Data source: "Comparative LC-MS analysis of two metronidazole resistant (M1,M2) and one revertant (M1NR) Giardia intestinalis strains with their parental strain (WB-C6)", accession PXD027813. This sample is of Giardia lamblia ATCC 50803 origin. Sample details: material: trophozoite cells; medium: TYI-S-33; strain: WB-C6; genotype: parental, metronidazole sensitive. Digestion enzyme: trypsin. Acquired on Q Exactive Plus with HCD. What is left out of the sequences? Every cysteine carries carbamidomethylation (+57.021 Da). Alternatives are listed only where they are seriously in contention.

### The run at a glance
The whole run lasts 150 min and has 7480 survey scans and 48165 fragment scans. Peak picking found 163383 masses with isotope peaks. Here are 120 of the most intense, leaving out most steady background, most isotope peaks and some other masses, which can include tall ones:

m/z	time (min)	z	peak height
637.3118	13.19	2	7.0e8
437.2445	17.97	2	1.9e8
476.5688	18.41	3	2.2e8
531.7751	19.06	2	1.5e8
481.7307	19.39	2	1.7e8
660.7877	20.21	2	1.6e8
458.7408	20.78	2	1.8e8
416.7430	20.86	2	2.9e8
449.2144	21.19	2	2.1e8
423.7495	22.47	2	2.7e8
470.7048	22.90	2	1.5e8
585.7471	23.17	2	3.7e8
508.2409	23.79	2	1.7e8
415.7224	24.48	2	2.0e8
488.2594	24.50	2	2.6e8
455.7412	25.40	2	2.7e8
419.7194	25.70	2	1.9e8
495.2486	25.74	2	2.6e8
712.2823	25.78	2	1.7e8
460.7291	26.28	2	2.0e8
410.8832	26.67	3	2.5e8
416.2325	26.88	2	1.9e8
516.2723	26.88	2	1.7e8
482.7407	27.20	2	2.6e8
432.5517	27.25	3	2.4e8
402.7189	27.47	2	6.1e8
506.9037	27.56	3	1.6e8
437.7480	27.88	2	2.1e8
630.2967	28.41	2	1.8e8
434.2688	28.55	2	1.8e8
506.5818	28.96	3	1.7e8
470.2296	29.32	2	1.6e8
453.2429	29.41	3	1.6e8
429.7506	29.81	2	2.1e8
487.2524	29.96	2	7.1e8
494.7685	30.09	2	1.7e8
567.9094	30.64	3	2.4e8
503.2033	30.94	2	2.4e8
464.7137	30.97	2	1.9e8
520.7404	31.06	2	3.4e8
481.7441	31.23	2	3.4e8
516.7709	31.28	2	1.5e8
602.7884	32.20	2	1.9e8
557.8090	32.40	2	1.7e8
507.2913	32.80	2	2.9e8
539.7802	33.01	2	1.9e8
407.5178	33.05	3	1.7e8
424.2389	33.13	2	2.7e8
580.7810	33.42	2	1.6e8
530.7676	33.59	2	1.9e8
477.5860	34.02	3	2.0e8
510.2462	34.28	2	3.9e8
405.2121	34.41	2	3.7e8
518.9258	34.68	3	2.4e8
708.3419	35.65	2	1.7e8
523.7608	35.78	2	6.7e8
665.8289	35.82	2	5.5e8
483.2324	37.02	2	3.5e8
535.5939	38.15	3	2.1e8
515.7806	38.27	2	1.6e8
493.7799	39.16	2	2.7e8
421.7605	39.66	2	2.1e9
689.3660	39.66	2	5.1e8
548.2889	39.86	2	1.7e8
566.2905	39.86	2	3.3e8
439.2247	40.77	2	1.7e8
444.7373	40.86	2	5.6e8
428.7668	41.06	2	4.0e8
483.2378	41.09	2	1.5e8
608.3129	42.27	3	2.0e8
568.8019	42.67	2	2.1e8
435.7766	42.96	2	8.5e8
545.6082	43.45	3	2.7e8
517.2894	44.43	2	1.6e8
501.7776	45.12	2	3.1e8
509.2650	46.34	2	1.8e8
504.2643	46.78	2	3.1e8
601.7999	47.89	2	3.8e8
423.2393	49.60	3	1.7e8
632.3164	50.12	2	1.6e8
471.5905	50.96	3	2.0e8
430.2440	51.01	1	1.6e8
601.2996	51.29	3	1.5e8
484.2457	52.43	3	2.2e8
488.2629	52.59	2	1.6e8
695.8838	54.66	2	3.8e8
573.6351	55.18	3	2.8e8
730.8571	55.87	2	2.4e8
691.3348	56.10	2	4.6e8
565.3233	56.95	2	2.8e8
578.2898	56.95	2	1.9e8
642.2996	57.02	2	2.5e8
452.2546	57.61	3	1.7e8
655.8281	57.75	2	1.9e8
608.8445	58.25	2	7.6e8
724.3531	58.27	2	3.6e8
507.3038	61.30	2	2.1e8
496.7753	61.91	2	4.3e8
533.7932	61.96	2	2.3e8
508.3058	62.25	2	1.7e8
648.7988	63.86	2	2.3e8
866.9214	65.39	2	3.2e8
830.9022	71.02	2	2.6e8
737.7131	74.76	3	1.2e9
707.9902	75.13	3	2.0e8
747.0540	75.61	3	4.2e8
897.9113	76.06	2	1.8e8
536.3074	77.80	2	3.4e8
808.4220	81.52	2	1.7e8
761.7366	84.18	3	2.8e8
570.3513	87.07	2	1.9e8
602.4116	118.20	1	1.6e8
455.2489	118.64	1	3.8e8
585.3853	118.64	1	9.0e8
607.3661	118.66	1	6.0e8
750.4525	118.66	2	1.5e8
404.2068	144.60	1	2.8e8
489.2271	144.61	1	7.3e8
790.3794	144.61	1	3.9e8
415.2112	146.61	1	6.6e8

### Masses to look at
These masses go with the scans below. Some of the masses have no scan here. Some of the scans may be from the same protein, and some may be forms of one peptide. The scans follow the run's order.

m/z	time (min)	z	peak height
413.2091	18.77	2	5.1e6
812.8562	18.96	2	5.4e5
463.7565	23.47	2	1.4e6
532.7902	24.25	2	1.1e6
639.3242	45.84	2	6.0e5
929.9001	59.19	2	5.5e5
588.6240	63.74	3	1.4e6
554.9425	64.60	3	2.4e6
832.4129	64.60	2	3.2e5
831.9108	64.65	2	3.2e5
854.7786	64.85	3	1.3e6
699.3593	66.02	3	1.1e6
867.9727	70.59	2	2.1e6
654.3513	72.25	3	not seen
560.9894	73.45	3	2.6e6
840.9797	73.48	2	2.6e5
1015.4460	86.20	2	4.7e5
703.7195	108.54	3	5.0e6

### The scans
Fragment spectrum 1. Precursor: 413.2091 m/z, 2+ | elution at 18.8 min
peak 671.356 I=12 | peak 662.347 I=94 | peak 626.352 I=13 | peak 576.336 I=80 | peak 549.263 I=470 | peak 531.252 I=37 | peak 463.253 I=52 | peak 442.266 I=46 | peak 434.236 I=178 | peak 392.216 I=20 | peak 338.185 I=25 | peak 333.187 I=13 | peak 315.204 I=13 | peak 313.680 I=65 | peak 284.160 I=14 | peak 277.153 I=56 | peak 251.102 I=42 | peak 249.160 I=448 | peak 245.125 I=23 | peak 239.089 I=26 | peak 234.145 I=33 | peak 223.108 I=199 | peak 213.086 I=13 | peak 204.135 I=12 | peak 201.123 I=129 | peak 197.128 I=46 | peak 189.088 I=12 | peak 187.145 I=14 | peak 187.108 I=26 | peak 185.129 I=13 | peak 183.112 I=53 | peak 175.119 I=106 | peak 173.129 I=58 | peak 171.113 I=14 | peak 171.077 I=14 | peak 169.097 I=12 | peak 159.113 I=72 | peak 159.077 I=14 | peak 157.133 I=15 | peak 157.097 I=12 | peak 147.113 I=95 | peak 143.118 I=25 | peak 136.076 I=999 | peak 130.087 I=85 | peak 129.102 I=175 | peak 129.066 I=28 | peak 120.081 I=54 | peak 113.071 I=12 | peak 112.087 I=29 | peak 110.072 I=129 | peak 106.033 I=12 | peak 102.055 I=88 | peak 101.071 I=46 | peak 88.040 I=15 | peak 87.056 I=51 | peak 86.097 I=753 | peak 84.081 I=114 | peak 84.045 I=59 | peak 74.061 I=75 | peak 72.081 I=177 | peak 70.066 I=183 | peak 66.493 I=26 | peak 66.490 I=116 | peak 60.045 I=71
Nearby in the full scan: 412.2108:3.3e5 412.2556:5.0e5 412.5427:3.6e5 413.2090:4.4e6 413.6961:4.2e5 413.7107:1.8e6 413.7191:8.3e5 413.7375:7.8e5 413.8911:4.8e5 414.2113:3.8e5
What each peak is:
- S immonium, 60.045
- T immonium, 74.061
- L/I immonium, 86.097
- D immonium, 88.040
- R-NH3 immonium, 112.087
- Y immonium, 136.076
- int. AS, 159.077
- y1, 175.119
- y2-NH3, 245.125
- a2, 249.160
- b2, 277.153
- y3, 333.187
- y4, 434.236
- y5-H2O, 531.252
- y5, 549.263
- y6, 662.347
Putative IDs: {"YLDTASR": "very strong"}

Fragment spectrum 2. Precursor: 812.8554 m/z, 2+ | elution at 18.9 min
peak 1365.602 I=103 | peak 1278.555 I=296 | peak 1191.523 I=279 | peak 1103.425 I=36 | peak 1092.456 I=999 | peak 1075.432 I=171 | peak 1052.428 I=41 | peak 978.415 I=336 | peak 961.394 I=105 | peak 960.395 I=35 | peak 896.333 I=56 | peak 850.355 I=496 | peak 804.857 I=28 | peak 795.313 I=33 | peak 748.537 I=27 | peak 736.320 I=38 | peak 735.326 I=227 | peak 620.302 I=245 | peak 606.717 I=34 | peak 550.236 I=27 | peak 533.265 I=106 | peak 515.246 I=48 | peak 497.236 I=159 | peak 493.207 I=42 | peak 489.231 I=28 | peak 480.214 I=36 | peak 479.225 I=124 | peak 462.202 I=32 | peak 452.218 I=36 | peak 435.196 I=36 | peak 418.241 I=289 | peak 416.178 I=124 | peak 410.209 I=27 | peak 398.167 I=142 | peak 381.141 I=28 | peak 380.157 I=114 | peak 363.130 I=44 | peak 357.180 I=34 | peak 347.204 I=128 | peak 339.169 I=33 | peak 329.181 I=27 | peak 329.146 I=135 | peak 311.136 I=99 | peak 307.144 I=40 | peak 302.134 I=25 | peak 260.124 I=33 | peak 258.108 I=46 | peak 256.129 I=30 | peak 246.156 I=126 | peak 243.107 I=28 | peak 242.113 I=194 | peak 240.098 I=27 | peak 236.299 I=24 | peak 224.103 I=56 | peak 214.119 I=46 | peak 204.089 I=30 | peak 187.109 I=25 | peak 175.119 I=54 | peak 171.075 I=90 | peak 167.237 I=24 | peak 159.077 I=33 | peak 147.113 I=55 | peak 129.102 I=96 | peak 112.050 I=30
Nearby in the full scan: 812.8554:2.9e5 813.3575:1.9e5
What each peak is:
- b2, 159.077
- y1, 175.119
- int. SV, 187.109
- int. VN, 214.119
- b3-H2O, 242.113
- int. NQ, 243.107
- y2, 246.156
- b3, 260.124
- b4-H2O, 329.146
- y3, 347.204
- b5-H2O, 416.178
- y4, 418.241
- b6-H2O, 515.246
- y6, 620.302
- y7, 735.326
- y8, 850.355
- y9-H2O, 960.395
- y9-NH3, 961.394
- y9, 978.415
- b11, 1092.456
- y11, 1191.523
- y12, 1278.555
- y13, 1365.602
Putative IDs: {"GTTSSVNQDDSDATAR": "very strong"}

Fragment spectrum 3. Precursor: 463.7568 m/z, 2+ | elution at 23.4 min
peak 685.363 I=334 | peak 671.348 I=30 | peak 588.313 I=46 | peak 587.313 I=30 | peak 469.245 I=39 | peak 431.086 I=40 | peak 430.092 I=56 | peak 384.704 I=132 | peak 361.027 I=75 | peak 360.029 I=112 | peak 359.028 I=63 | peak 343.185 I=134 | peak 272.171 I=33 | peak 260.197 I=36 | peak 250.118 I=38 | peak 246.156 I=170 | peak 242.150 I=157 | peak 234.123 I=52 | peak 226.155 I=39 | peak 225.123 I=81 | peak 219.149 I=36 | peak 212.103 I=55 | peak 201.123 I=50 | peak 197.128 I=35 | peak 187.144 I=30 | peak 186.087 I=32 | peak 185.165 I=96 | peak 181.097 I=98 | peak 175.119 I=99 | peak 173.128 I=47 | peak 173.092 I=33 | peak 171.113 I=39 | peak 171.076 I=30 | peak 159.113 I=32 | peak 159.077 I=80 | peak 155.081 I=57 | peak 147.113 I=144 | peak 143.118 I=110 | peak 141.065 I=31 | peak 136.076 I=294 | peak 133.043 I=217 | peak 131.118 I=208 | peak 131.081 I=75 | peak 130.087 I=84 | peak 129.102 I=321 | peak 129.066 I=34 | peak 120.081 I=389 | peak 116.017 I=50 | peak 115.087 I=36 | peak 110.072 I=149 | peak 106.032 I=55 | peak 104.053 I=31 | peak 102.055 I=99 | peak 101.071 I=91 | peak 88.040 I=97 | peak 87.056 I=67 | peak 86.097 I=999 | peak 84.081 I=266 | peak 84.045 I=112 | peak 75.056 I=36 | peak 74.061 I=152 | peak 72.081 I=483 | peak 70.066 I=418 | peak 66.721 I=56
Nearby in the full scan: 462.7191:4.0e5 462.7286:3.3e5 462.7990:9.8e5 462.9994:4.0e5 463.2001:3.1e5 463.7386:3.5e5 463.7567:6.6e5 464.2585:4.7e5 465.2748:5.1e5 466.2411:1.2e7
What each peak is:
- P immonium, 70.066
- V immonium, 72.081
- Q-NH3 immonium, 84.045
- L/I immonium, 86.097
- D immonium, 88.040
- Q immonium, 101.071
- y1, 175.119
- b2-NH3, 225.123
- b2, 242.150
- y2, 246.156
- y7^2+, 343.185
- y6, 588.313
- y7, 685.363
Putative IDs: {"LQPGVADAR": "strong"}

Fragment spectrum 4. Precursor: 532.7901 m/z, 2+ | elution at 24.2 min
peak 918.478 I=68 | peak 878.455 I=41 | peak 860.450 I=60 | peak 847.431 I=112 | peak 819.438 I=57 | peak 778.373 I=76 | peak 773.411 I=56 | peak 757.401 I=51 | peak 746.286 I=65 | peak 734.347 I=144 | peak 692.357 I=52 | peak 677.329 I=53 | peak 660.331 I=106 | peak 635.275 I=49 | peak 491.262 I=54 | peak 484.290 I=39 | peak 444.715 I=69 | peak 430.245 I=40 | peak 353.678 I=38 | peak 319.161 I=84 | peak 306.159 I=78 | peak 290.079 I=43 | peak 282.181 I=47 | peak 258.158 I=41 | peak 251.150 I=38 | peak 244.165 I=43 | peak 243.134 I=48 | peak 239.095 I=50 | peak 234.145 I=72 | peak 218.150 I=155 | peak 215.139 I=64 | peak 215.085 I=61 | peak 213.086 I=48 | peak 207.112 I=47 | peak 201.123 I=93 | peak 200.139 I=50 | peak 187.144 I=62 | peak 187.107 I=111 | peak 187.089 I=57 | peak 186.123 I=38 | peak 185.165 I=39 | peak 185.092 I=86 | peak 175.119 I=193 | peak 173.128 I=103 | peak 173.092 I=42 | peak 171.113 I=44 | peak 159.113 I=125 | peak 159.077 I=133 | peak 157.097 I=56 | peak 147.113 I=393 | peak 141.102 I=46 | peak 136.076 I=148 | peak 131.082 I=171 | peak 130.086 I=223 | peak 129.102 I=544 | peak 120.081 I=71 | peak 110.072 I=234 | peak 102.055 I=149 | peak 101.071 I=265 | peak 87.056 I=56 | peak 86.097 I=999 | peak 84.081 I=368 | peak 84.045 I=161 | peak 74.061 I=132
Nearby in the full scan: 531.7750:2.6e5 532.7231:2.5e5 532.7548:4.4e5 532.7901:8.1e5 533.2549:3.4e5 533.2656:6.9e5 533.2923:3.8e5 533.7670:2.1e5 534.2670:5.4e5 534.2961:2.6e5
What each peak is:
- E-H2O immonium, 84.045
- K-NH3 immonium, 84.081
- L/I immonium, 86.097
- E immonium, 102.055
- y1-H2O, 129.102
- y1-NH3, 130.086
- Y immonium, 136.076
- y1, 147.113
- y2-H2O, 200.139
- y2-NH3, 201.123
- a2, 207.112
- y2, 218.150
- b5, 635.275
- b6, 734.347
- a7, 819.438
- b7, 847.431
Putative IDs: {"AYRDEVLAK": "moderate"}

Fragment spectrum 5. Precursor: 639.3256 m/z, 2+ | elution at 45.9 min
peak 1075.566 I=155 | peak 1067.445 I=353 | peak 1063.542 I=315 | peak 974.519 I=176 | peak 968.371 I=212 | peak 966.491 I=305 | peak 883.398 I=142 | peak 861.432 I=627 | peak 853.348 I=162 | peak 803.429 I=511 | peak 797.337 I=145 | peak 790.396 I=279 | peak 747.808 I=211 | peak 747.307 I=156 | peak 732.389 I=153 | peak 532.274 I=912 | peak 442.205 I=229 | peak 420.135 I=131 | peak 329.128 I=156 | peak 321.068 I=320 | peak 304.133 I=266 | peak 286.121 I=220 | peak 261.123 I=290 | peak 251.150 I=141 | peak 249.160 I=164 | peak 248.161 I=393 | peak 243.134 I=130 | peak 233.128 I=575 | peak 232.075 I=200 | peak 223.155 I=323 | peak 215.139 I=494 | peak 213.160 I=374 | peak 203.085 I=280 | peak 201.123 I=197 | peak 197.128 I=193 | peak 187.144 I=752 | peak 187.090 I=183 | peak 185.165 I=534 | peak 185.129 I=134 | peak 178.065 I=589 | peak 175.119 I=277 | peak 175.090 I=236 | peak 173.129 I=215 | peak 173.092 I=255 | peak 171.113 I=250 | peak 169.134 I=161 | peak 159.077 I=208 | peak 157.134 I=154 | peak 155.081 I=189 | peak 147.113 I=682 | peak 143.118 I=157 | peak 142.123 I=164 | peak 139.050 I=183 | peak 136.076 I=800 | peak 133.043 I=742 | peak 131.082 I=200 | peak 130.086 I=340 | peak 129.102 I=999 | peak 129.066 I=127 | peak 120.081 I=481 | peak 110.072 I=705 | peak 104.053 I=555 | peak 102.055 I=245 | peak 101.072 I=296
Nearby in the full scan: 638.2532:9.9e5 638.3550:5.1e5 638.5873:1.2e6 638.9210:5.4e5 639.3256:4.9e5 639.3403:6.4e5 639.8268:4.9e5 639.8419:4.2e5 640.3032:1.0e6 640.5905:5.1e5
What each peak is:
- E immonium, 102.055
- M immonium, 104.053
- y1-H2O, 129.102
- y1-NH3, 130.086
- y1, 147.113
- a2, 175.090
- b2, 203.085
- b3-H2O, 286.121
- b3, 304.133
- y7, 790.396
- y8, 861.432
- y9, 974.519
- y10, 1075.566
Putative IDs: {"MATLAEENSALK": "strong"}

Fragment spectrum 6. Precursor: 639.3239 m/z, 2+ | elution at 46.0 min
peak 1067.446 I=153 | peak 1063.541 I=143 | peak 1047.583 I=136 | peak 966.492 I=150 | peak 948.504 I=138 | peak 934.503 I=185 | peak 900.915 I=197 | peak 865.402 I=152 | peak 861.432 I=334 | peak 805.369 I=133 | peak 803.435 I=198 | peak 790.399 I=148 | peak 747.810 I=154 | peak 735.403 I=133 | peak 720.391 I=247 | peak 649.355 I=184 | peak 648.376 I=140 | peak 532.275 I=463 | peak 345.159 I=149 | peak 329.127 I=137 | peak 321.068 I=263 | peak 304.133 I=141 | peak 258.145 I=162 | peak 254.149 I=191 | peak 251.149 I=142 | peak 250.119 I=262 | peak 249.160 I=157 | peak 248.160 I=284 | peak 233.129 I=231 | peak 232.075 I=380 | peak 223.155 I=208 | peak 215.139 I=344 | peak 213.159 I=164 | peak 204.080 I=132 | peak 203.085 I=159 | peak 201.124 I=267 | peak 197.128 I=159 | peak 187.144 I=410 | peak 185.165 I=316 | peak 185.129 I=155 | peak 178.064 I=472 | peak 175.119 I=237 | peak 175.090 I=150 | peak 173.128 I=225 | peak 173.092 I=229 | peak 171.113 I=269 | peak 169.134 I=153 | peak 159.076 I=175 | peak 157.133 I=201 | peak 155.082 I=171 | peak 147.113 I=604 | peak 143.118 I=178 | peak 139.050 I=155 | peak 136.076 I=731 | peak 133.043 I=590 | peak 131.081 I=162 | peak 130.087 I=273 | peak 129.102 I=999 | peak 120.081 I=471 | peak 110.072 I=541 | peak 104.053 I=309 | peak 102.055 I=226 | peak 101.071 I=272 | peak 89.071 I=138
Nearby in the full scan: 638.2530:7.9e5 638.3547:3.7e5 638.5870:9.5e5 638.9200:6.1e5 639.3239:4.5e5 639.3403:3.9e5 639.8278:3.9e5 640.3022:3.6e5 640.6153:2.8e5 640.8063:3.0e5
Same precursor as scan 5 and at about the same time. Recurring here: scan 5's b2, b3, y1, y7 and y8.
What each peak is:
- E immonium, 102.055
- M immonium, 104.053
- y1-H2O, 129.102
- y1-NH3, 130.087
- y1, 147.113
- a2, 175.090
- b2, 203.085
- b3, 304.133
- y7, 790.399
- y8, 861.432
Putative IDs: {"MATLAEENSALK": "strong"}

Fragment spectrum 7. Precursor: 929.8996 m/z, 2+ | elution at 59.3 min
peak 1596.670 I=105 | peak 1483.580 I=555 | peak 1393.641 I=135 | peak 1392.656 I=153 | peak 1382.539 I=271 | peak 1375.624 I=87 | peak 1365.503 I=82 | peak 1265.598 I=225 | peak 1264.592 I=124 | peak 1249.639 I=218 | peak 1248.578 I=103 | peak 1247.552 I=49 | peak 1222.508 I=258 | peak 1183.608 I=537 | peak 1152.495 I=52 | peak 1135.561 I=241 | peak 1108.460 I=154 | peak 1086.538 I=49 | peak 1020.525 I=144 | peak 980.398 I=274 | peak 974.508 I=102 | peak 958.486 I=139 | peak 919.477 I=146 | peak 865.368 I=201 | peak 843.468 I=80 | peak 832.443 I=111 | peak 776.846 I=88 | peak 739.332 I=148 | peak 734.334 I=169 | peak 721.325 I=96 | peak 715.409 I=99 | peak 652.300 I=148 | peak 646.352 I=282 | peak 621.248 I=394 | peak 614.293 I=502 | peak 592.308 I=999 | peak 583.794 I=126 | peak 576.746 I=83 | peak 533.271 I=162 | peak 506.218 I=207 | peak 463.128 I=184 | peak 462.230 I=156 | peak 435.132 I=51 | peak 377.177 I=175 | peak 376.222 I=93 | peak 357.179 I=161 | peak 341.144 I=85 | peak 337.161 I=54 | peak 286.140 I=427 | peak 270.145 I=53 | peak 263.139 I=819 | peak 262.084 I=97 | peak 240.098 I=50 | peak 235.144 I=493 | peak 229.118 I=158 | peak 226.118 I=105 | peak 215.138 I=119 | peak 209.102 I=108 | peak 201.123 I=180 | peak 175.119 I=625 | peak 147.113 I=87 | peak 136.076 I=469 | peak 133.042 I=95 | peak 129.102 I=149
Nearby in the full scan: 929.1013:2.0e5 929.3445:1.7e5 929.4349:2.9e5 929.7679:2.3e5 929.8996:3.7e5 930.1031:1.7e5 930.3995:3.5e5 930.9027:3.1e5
What each peak is:
- C(cam) immonium, 133.042
- Y immonium, 136.076
- y1, 175.119
- int. ID-CO, 201.123
- int. IT, 215.138
- int. ID, 229.118
- a2, 235.144
- int. TC, 262.084
- b2, 263.139
- b3, 376.222
- y3, 377.177
- y4, 506.218
- y5, 621.248
- y6, 734.334
- y7, 865.368
- y8, 980.398
- y9, 1108.460
- y10, 1222.508
- y11-NH3, 1365.503
- y11, 1382.539
- y12, 1483.580
- y13, 1596.670
Putative IDs: {"VYITCNQDMIDESDR": "very strong"}

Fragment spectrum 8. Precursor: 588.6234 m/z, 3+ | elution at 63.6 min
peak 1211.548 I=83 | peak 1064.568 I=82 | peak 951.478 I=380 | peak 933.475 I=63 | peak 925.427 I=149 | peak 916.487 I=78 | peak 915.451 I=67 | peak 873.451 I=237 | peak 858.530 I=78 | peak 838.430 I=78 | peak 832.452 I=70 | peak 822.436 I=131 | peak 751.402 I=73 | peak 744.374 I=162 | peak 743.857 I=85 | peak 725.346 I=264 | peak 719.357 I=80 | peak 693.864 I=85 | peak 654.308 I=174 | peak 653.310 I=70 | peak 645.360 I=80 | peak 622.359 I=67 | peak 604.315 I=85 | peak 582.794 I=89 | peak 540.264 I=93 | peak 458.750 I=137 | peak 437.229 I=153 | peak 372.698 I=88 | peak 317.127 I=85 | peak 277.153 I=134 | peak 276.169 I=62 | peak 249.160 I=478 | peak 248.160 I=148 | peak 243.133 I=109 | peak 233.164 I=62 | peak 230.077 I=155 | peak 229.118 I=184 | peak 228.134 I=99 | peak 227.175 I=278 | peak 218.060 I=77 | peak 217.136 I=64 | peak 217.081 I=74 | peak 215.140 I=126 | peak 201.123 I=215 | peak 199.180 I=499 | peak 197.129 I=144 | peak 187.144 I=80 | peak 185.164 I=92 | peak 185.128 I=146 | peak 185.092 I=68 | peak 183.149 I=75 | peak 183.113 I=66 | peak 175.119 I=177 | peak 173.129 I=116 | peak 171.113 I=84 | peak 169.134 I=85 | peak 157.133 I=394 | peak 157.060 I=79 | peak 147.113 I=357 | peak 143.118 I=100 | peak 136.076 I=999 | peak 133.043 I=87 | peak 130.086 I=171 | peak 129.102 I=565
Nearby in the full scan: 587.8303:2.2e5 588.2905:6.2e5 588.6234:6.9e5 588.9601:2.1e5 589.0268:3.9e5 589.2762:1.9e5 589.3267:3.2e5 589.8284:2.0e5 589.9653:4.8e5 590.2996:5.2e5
What each peak is:
- y1-H2O, 129.102
- y1-NH3, 130.086
- Y immonium, 136.076
- y1, 147.113
- y2, 248.160
- a2, 249.160
- b2, 277.153
- y4, 540.264
- y5, 654.308
- y6, 725.346
- y12^2+, 743.857
- y7, 838.430
- b7, 925.427
- y10, 1211.548
Putative IDs: {"YLFKDEELANYETK as its M+1 isotope": "very strong"}

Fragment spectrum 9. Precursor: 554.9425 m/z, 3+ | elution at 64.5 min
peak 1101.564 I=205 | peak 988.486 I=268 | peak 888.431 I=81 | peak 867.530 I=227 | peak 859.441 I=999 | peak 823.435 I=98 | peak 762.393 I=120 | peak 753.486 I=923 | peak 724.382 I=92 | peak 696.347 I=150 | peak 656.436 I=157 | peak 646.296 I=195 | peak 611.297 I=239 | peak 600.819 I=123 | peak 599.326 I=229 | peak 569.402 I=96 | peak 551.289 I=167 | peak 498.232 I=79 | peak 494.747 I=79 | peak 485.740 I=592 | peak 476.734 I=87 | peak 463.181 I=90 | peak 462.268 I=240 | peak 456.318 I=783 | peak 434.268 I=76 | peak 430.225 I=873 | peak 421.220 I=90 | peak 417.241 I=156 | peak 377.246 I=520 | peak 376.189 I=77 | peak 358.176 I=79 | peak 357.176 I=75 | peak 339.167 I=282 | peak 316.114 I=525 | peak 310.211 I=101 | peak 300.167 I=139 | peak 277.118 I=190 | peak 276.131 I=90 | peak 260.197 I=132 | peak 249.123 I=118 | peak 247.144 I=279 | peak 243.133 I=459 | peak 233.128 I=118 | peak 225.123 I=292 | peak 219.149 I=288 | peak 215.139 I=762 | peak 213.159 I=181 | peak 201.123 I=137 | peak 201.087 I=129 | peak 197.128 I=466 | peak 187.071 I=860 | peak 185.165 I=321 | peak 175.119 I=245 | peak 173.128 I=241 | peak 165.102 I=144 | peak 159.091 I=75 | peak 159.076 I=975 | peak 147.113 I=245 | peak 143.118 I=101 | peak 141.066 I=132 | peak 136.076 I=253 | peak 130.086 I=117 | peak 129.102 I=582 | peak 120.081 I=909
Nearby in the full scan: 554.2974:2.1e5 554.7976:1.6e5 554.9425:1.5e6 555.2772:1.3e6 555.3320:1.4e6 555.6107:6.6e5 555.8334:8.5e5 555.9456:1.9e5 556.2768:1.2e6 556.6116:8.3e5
What each peak is:
- F immonium, 120.081
- Y immonium, 136.076
- a2, 159.076
- y1, 175.119
- int. VI-CO, 185.165
- b2, 187.071
- int. AE, 201.087
- int. VI, 213.159
- int. IE-CO, 215.139
- int. FV-CO, 219.149
- int. IE-H2O, 225.123
- int. IE, 243.133
- int. FV, 247.144
- int. EF-CO, 249.123
- int. EF, 277.118
- y5^2+, 300.167
- b3, 316.114
- int. EFV-H2O, 358.176
- int. EFV, 376.189
- y7-H2O^2+, 421.220
- y7^2+, 430.225
- y4, 462.268
- b4, 463.181
- y8-H2O^2+, 485.740
- y8^2+, 494.747
- y9^2+, 551.289
- y5, 599.326
- y10^2+, 600.819
- y6, 762.393
- y7, 859.441
- y8, 988.486
- y9, 1101.564
Putative IDs: {"DAEFVIEPYHTSVR": "very strong"}

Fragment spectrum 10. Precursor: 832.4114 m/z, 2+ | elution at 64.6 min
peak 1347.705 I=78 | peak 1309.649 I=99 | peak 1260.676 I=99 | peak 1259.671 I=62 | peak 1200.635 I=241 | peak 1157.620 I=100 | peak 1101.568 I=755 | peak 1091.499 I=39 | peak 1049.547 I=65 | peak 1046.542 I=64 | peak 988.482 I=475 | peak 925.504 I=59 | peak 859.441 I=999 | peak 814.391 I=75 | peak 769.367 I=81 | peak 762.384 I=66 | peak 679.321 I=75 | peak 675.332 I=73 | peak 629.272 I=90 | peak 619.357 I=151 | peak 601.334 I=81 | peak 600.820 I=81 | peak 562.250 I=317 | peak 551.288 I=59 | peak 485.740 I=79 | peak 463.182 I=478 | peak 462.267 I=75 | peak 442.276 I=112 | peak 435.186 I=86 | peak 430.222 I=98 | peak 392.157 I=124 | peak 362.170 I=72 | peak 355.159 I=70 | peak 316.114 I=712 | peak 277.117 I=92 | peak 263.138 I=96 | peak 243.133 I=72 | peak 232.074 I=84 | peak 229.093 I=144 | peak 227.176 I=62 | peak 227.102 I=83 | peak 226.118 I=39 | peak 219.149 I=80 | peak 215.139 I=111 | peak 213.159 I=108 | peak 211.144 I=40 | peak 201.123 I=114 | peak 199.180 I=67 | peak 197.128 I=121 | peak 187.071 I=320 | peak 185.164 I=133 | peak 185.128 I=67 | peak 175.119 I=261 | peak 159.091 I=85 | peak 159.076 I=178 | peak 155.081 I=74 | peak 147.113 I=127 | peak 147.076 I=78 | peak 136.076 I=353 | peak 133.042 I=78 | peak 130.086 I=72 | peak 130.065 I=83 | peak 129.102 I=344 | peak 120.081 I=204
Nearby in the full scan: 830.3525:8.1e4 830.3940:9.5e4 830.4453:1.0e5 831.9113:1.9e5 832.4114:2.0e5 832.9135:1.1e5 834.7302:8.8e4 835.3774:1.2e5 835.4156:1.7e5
What each peak is:
- F immonium, 120.081
- Y immonium, 136.076
- a2, 159.076
- y1, 175.119
- int. VI-CO, 185.164
- b2, 187.071
- int. VI, 213.159
- int. IE-CO, 215.139
- int. EP, 227.102
- int. IE, 243.133
- int. EF, 277.117
- b3, 316.114
- y7^2+, 430.222
- a4, 435.186
- y4, 462.267
- b4, 463.182
- y8-H2O^2+, 485.740
- y9^2+, 551.288
- b5, 562.250
- y10^2+, 600.820
- b6, 675.332
- y6, 762.384
- y7, 859.441
- y8, 988.482
- y9, 1101.568
- y10, 1200.635
- y11, 1347.705
Putative IDs: {"DAEFVIEPYHTSVR as its M+1 isotope": "very strong"}

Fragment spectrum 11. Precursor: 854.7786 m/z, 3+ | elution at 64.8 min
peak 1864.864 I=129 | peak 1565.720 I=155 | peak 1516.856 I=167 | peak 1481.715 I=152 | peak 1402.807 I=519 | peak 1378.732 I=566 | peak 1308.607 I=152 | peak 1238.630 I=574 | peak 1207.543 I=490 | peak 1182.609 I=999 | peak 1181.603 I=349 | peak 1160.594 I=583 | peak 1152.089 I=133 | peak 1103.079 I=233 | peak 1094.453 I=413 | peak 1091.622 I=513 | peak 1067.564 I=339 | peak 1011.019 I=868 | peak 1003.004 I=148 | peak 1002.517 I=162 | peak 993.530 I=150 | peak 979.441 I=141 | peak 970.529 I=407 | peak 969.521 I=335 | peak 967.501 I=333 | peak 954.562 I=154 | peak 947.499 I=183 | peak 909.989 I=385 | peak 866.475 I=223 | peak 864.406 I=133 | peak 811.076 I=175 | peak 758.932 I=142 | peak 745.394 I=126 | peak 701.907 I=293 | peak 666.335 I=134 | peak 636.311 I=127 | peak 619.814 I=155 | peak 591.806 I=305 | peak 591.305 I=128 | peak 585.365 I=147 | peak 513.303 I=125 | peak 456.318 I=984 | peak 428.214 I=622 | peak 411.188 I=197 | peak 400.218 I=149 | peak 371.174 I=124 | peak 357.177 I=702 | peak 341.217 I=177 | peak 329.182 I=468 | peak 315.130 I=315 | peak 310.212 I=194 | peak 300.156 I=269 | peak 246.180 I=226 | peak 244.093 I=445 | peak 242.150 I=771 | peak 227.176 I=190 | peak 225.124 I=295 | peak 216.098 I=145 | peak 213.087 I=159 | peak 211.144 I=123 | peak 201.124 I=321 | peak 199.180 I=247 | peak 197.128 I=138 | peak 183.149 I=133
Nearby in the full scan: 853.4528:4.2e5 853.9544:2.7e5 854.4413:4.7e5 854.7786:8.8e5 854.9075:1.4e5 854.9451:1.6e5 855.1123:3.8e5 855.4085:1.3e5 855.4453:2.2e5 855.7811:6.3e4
What each peak is:
- int. PI-CO, 183.149
- int. LS, 201.124
- int. PI, 211.144
- int. SQ, 216.098
- b2-NH3, 225.124
- b2, 242.150
- int. QD, 244.093
- y2, 246.180
- int. DAL, 300.156
- int. PIV, 310.212
- int. QDA, 315.130
- a3, 329.182
- y6-NH3^2+, 341.217
- b3, 357.177
- a4, 400.218
- b4-NH3, 411.188
- b4, 428.214
- y4, 456.318
- y5, 585.365
- y12^2+, 701.907
- y13^2+, 758.932
- y15^2+, 866.475
- y16^2+, 909.989
- y8, 954.562
- y17^2+, 967.501
- y18^2+, 1011.019
- y19^2+, 1067.564
- y9, 1091.622
- y20^2+, 1103.079
- y21-NH3^2+, 1152.089
- y21^2+, 1160.594
- y12, 1402.807
- y13, 1516.856
Putative IDs: {"IQDALSDSSQNPTIHQQLEPIVK as its M+1 isotope": "very strong"}

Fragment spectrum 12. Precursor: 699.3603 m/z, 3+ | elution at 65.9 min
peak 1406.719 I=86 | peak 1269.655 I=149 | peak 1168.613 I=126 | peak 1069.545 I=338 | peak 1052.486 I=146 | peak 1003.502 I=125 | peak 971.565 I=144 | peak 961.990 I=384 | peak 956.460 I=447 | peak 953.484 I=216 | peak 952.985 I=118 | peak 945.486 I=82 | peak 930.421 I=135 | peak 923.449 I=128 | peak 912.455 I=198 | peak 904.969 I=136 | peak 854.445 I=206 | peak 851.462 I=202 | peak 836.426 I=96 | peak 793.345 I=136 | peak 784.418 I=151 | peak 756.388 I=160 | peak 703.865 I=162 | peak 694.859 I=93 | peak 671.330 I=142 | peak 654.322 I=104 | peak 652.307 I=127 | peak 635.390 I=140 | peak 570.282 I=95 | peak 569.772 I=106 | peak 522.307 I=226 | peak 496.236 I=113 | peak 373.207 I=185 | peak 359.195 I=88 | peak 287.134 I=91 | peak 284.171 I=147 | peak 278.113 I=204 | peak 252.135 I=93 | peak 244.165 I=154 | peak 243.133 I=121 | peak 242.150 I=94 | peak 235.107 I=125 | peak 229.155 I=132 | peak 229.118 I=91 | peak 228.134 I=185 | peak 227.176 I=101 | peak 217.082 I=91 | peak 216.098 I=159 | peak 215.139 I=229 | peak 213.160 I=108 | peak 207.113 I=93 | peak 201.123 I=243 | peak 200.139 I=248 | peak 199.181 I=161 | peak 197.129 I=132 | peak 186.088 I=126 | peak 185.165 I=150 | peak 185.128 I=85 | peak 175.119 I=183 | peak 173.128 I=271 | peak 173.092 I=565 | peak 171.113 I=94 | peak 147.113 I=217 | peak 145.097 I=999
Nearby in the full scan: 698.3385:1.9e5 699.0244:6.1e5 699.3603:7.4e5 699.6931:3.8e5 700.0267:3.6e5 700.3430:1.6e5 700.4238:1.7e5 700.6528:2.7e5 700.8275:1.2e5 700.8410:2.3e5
What each peak is:
- a2, 145.097
- y1, 147.113
- int. IG, 171.113
- b2, 173.092
- int. TV-CO, 173.128
- int. VI-CO, 185.165
- int. AN, 186.088
- int. TI-H2O, 197.129
- int. IN-CO, 200.139
- int. TV, 201.123
- int. VI, 213.160
- int. TI, 215.139
- int. NT, 216.098
- int. IN, 228.134
- int. DI, 229.118
- y2, 284.171
- b3, 287.134
- y5, 671.330
- y12-H2O^2+, 694.859
- y12^2+, 703.865
- y6, 784.418
- y15^2+, 854.445
- y16^2+, 904.969
- y17-H2O^2+, 952.985
- y17-NH3^2+, 953.484
- y8, 956.460
- y17^2+, 961.990
- y9, 1069.545
- y10, 1168.613
- y11, 1269.655
- y12, 1406.719
Putative IDs: {"TANTSTIHTVIGDINCLHK as its M+1 isotope": "very strong"}

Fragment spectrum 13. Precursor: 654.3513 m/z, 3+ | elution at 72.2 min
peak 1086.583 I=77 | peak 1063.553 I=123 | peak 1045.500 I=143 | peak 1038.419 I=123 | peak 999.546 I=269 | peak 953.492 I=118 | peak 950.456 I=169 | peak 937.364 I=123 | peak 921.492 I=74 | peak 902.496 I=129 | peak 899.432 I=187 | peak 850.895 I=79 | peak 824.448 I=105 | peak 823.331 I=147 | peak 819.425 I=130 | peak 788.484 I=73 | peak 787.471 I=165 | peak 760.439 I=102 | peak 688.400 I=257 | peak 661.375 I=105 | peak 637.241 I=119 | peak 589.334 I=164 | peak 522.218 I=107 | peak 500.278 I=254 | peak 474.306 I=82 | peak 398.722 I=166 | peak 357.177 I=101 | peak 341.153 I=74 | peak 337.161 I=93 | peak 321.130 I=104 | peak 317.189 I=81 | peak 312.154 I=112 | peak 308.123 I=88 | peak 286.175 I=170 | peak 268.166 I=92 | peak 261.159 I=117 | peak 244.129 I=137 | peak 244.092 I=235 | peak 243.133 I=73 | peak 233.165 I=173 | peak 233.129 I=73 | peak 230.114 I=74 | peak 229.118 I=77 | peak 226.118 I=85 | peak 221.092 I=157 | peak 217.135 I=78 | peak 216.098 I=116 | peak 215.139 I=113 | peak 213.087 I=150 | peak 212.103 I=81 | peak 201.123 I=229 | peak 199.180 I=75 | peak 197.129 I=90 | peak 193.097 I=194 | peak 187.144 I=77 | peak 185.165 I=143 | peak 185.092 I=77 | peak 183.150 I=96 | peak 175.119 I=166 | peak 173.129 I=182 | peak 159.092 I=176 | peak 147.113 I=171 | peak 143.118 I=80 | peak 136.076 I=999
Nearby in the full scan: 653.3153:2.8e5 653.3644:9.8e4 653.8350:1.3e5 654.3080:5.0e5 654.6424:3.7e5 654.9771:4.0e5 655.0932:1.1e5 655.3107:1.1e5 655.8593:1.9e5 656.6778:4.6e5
What each peak is: -
Putative IDs: unassigned

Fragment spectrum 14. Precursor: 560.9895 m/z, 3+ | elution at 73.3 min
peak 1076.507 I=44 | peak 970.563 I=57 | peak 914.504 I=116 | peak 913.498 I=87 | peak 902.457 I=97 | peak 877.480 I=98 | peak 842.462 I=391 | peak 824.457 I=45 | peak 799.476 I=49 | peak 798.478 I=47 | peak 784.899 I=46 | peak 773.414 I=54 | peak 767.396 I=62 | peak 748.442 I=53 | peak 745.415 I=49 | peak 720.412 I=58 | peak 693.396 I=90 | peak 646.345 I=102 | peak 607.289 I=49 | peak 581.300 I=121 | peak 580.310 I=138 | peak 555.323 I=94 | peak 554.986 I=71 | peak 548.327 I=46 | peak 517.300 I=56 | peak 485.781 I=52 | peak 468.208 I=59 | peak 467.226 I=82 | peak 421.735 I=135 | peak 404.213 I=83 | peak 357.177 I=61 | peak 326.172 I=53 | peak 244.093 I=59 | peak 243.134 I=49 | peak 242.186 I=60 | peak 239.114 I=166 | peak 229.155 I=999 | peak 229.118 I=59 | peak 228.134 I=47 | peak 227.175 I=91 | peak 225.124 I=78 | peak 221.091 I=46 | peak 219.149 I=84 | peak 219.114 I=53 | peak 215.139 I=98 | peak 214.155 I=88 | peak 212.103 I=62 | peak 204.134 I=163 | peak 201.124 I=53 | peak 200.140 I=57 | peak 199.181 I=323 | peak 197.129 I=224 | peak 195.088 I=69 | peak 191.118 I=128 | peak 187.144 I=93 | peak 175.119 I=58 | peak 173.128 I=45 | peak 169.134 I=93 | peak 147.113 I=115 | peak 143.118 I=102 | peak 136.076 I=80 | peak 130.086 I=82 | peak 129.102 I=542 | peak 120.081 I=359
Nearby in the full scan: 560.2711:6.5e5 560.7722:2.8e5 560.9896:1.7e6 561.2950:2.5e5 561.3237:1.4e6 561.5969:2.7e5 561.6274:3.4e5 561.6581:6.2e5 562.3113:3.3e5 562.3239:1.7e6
What each peak is:
- y1-H2O, 129.102
- y1-NH3, 130.086
- y1, 147.113
- y2, 204.134
- a2, 214.155
- b2-NH3, 225.124
- int. PVE, 326.172
- int. LEN, 357.177
- y4, 404.213
- y8^2+, 421.735
- b4-H2O, 467.226
- b4-NH3, 468.208
- y9^2+, 485.781
- y5, 517.300
- precursor-H2O^3+, 554.986
- precursor-NH3^3+, 555.323
- b5-H2O, 580.310
- b5-NH3, 581.300
- y6, 646.345
- b6-H2O, 693.396
- y13^2+, 720.412
- y7, 745.415
- y8-H2O, 824.457
- y8, 842.462
- y9, 970.563
Putative IDs: {"QLENILKPVELAEGK": "very strong"}

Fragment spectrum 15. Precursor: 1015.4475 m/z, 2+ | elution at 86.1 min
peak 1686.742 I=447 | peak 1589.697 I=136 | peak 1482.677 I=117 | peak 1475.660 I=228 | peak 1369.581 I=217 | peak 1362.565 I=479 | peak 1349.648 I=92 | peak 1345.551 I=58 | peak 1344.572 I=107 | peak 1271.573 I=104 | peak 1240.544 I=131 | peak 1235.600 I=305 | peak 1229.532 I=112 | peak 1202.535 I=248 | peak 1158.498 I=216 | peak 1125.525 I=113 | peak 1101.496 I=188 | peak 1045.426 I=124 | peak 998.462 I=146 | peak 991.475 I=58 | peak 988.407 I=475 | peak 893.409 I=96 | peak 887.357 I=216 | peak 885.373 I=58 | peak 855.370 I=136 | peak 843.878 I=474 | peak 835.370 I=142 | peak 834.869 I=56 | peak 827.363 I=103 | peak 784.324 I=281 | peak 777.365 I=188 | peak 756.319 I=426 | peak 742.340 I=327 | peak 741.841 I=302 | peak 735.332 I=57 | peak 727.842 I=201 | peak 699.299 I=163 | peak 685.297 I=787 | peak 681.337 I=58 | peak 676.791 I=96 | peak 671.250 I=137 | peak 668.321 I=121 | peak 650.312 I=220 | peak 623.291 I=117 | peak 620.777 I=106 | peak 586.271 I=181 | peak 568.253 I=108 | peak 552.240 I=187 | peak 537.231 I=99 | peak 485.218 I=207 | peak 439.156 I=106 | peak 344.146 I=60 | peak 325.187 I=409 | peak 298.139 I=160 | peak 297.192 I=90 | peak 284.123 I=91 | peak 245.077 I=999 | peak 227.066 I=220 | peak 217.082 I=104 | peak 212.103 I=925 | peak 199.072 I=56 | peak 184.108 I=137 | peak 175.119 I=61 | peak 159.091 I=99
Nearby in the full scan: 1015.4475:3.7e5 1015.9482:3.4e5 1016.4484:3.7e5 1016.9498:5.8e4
What each peak is:
- int. PN-CO, 184.108
- int. PN, 212.103
- a2, 217.082
- b2-H2O, 227.066
- b2, 245.077
- int. PNL, 325.187
- b3, 344.146
- int. GHDE, 439.156
- int. PNLC, 485.218
- b5-H2O, 537.231
- b6-H2O, 650.312
- b6, 668.321
- y6, 699.299
- y7, 756.319
- y15-H2O^2+, 834.869
- y15-NH3^2+, 835.370
- y15^2+, 843.878
- y8, 887.357
- y16^2+, 893.409
- y9, 988.407
- y10, 1101.496
- b10-H2O, 1125.525
- y11, 1202.535
- y12-H2O, 1344.572
- y12, 1362.565
- y13, 1475.660
- y14, 1589.697
- y15, 1686.742
Putative IDs: {"EDVPNLCTITMGHDEIAD": "very strong"}

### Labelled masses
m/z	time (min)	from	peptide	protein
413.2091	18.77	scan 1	YLDTASR	Uncharacterized protein (A8B731)
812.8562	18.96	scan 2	GTTSSVNQDDSDATAR	Uncharacterized protein (A0A644EZ98)
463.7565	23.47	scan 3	LQPGVADAR	Uncharacterized protein (A0A644EZ98)
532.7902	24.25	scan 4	AYRDEVLAK (uncertain)	Uncharacterized protein (A8B731), if the peptide is right
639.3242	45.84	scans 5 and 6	MATLAEENSALK	Uncharacterized protein (A0A644EZ98)
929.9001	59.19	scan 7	VYITCNQDMIDESDR	Uncharacterized protein (A8B731)
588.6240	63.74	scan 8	YLFKDEELANYETK as its M+1 isotope	Uncharacterized protein (A8B731)
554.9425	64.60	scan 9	DAEFVIEPYHTSVR	Uncharacterized protein (A8B731)
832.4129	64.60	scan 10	DAEFVIEPYHTSVR as its M+1 isotope	Uncharacterized protein (A8B731)
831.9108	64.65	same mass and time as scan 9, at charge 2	DAEFVIEPYHTSVR	Uncharacterized protein (A8B731)
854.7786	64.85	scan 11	IQDALSDSSQNPTIHQQLEPIVK as its M+1 isotope	Uncharacterized protein (A0A644EZ98)
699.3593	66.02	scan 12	TANTSTIHTVIGDINCLHK as its M+1 isotope	Uncharacterized protein (A8B731)
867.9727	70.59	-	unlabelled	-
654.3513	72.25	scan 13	unlabelled	-
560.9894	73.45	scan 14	QLENILKPVELAEGK	Uncharacterized protein (A8B731)
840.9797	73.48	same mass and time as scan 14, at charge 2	QLENILKPVELAEGK	Uncharacterized protein (A8B731)
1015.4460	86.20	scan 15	EDVPNLCTITMGHDEIAD	Uncharacterized protein (A8B731)
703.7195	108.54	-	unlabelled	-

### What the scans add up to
- Scans 1, 7, 8, 9, 10, 12, 14 and 15: 7 peptides of Uncharacterized protein (GL50803_0013467, A8B731). These scans cover residues 35-41, 52-66, 141-154, 176-190, 204-236 and 293-310 of its 310 residues. Scan 4 may belong here too.
- Scans 2, 3, 5, 6 and 11: 4 peptides of Uncharacterized protein (GL50803_0016761, A0A644EZ98). These scans cover residues 30-52, 107-122 and 327-347 of its 737 residues.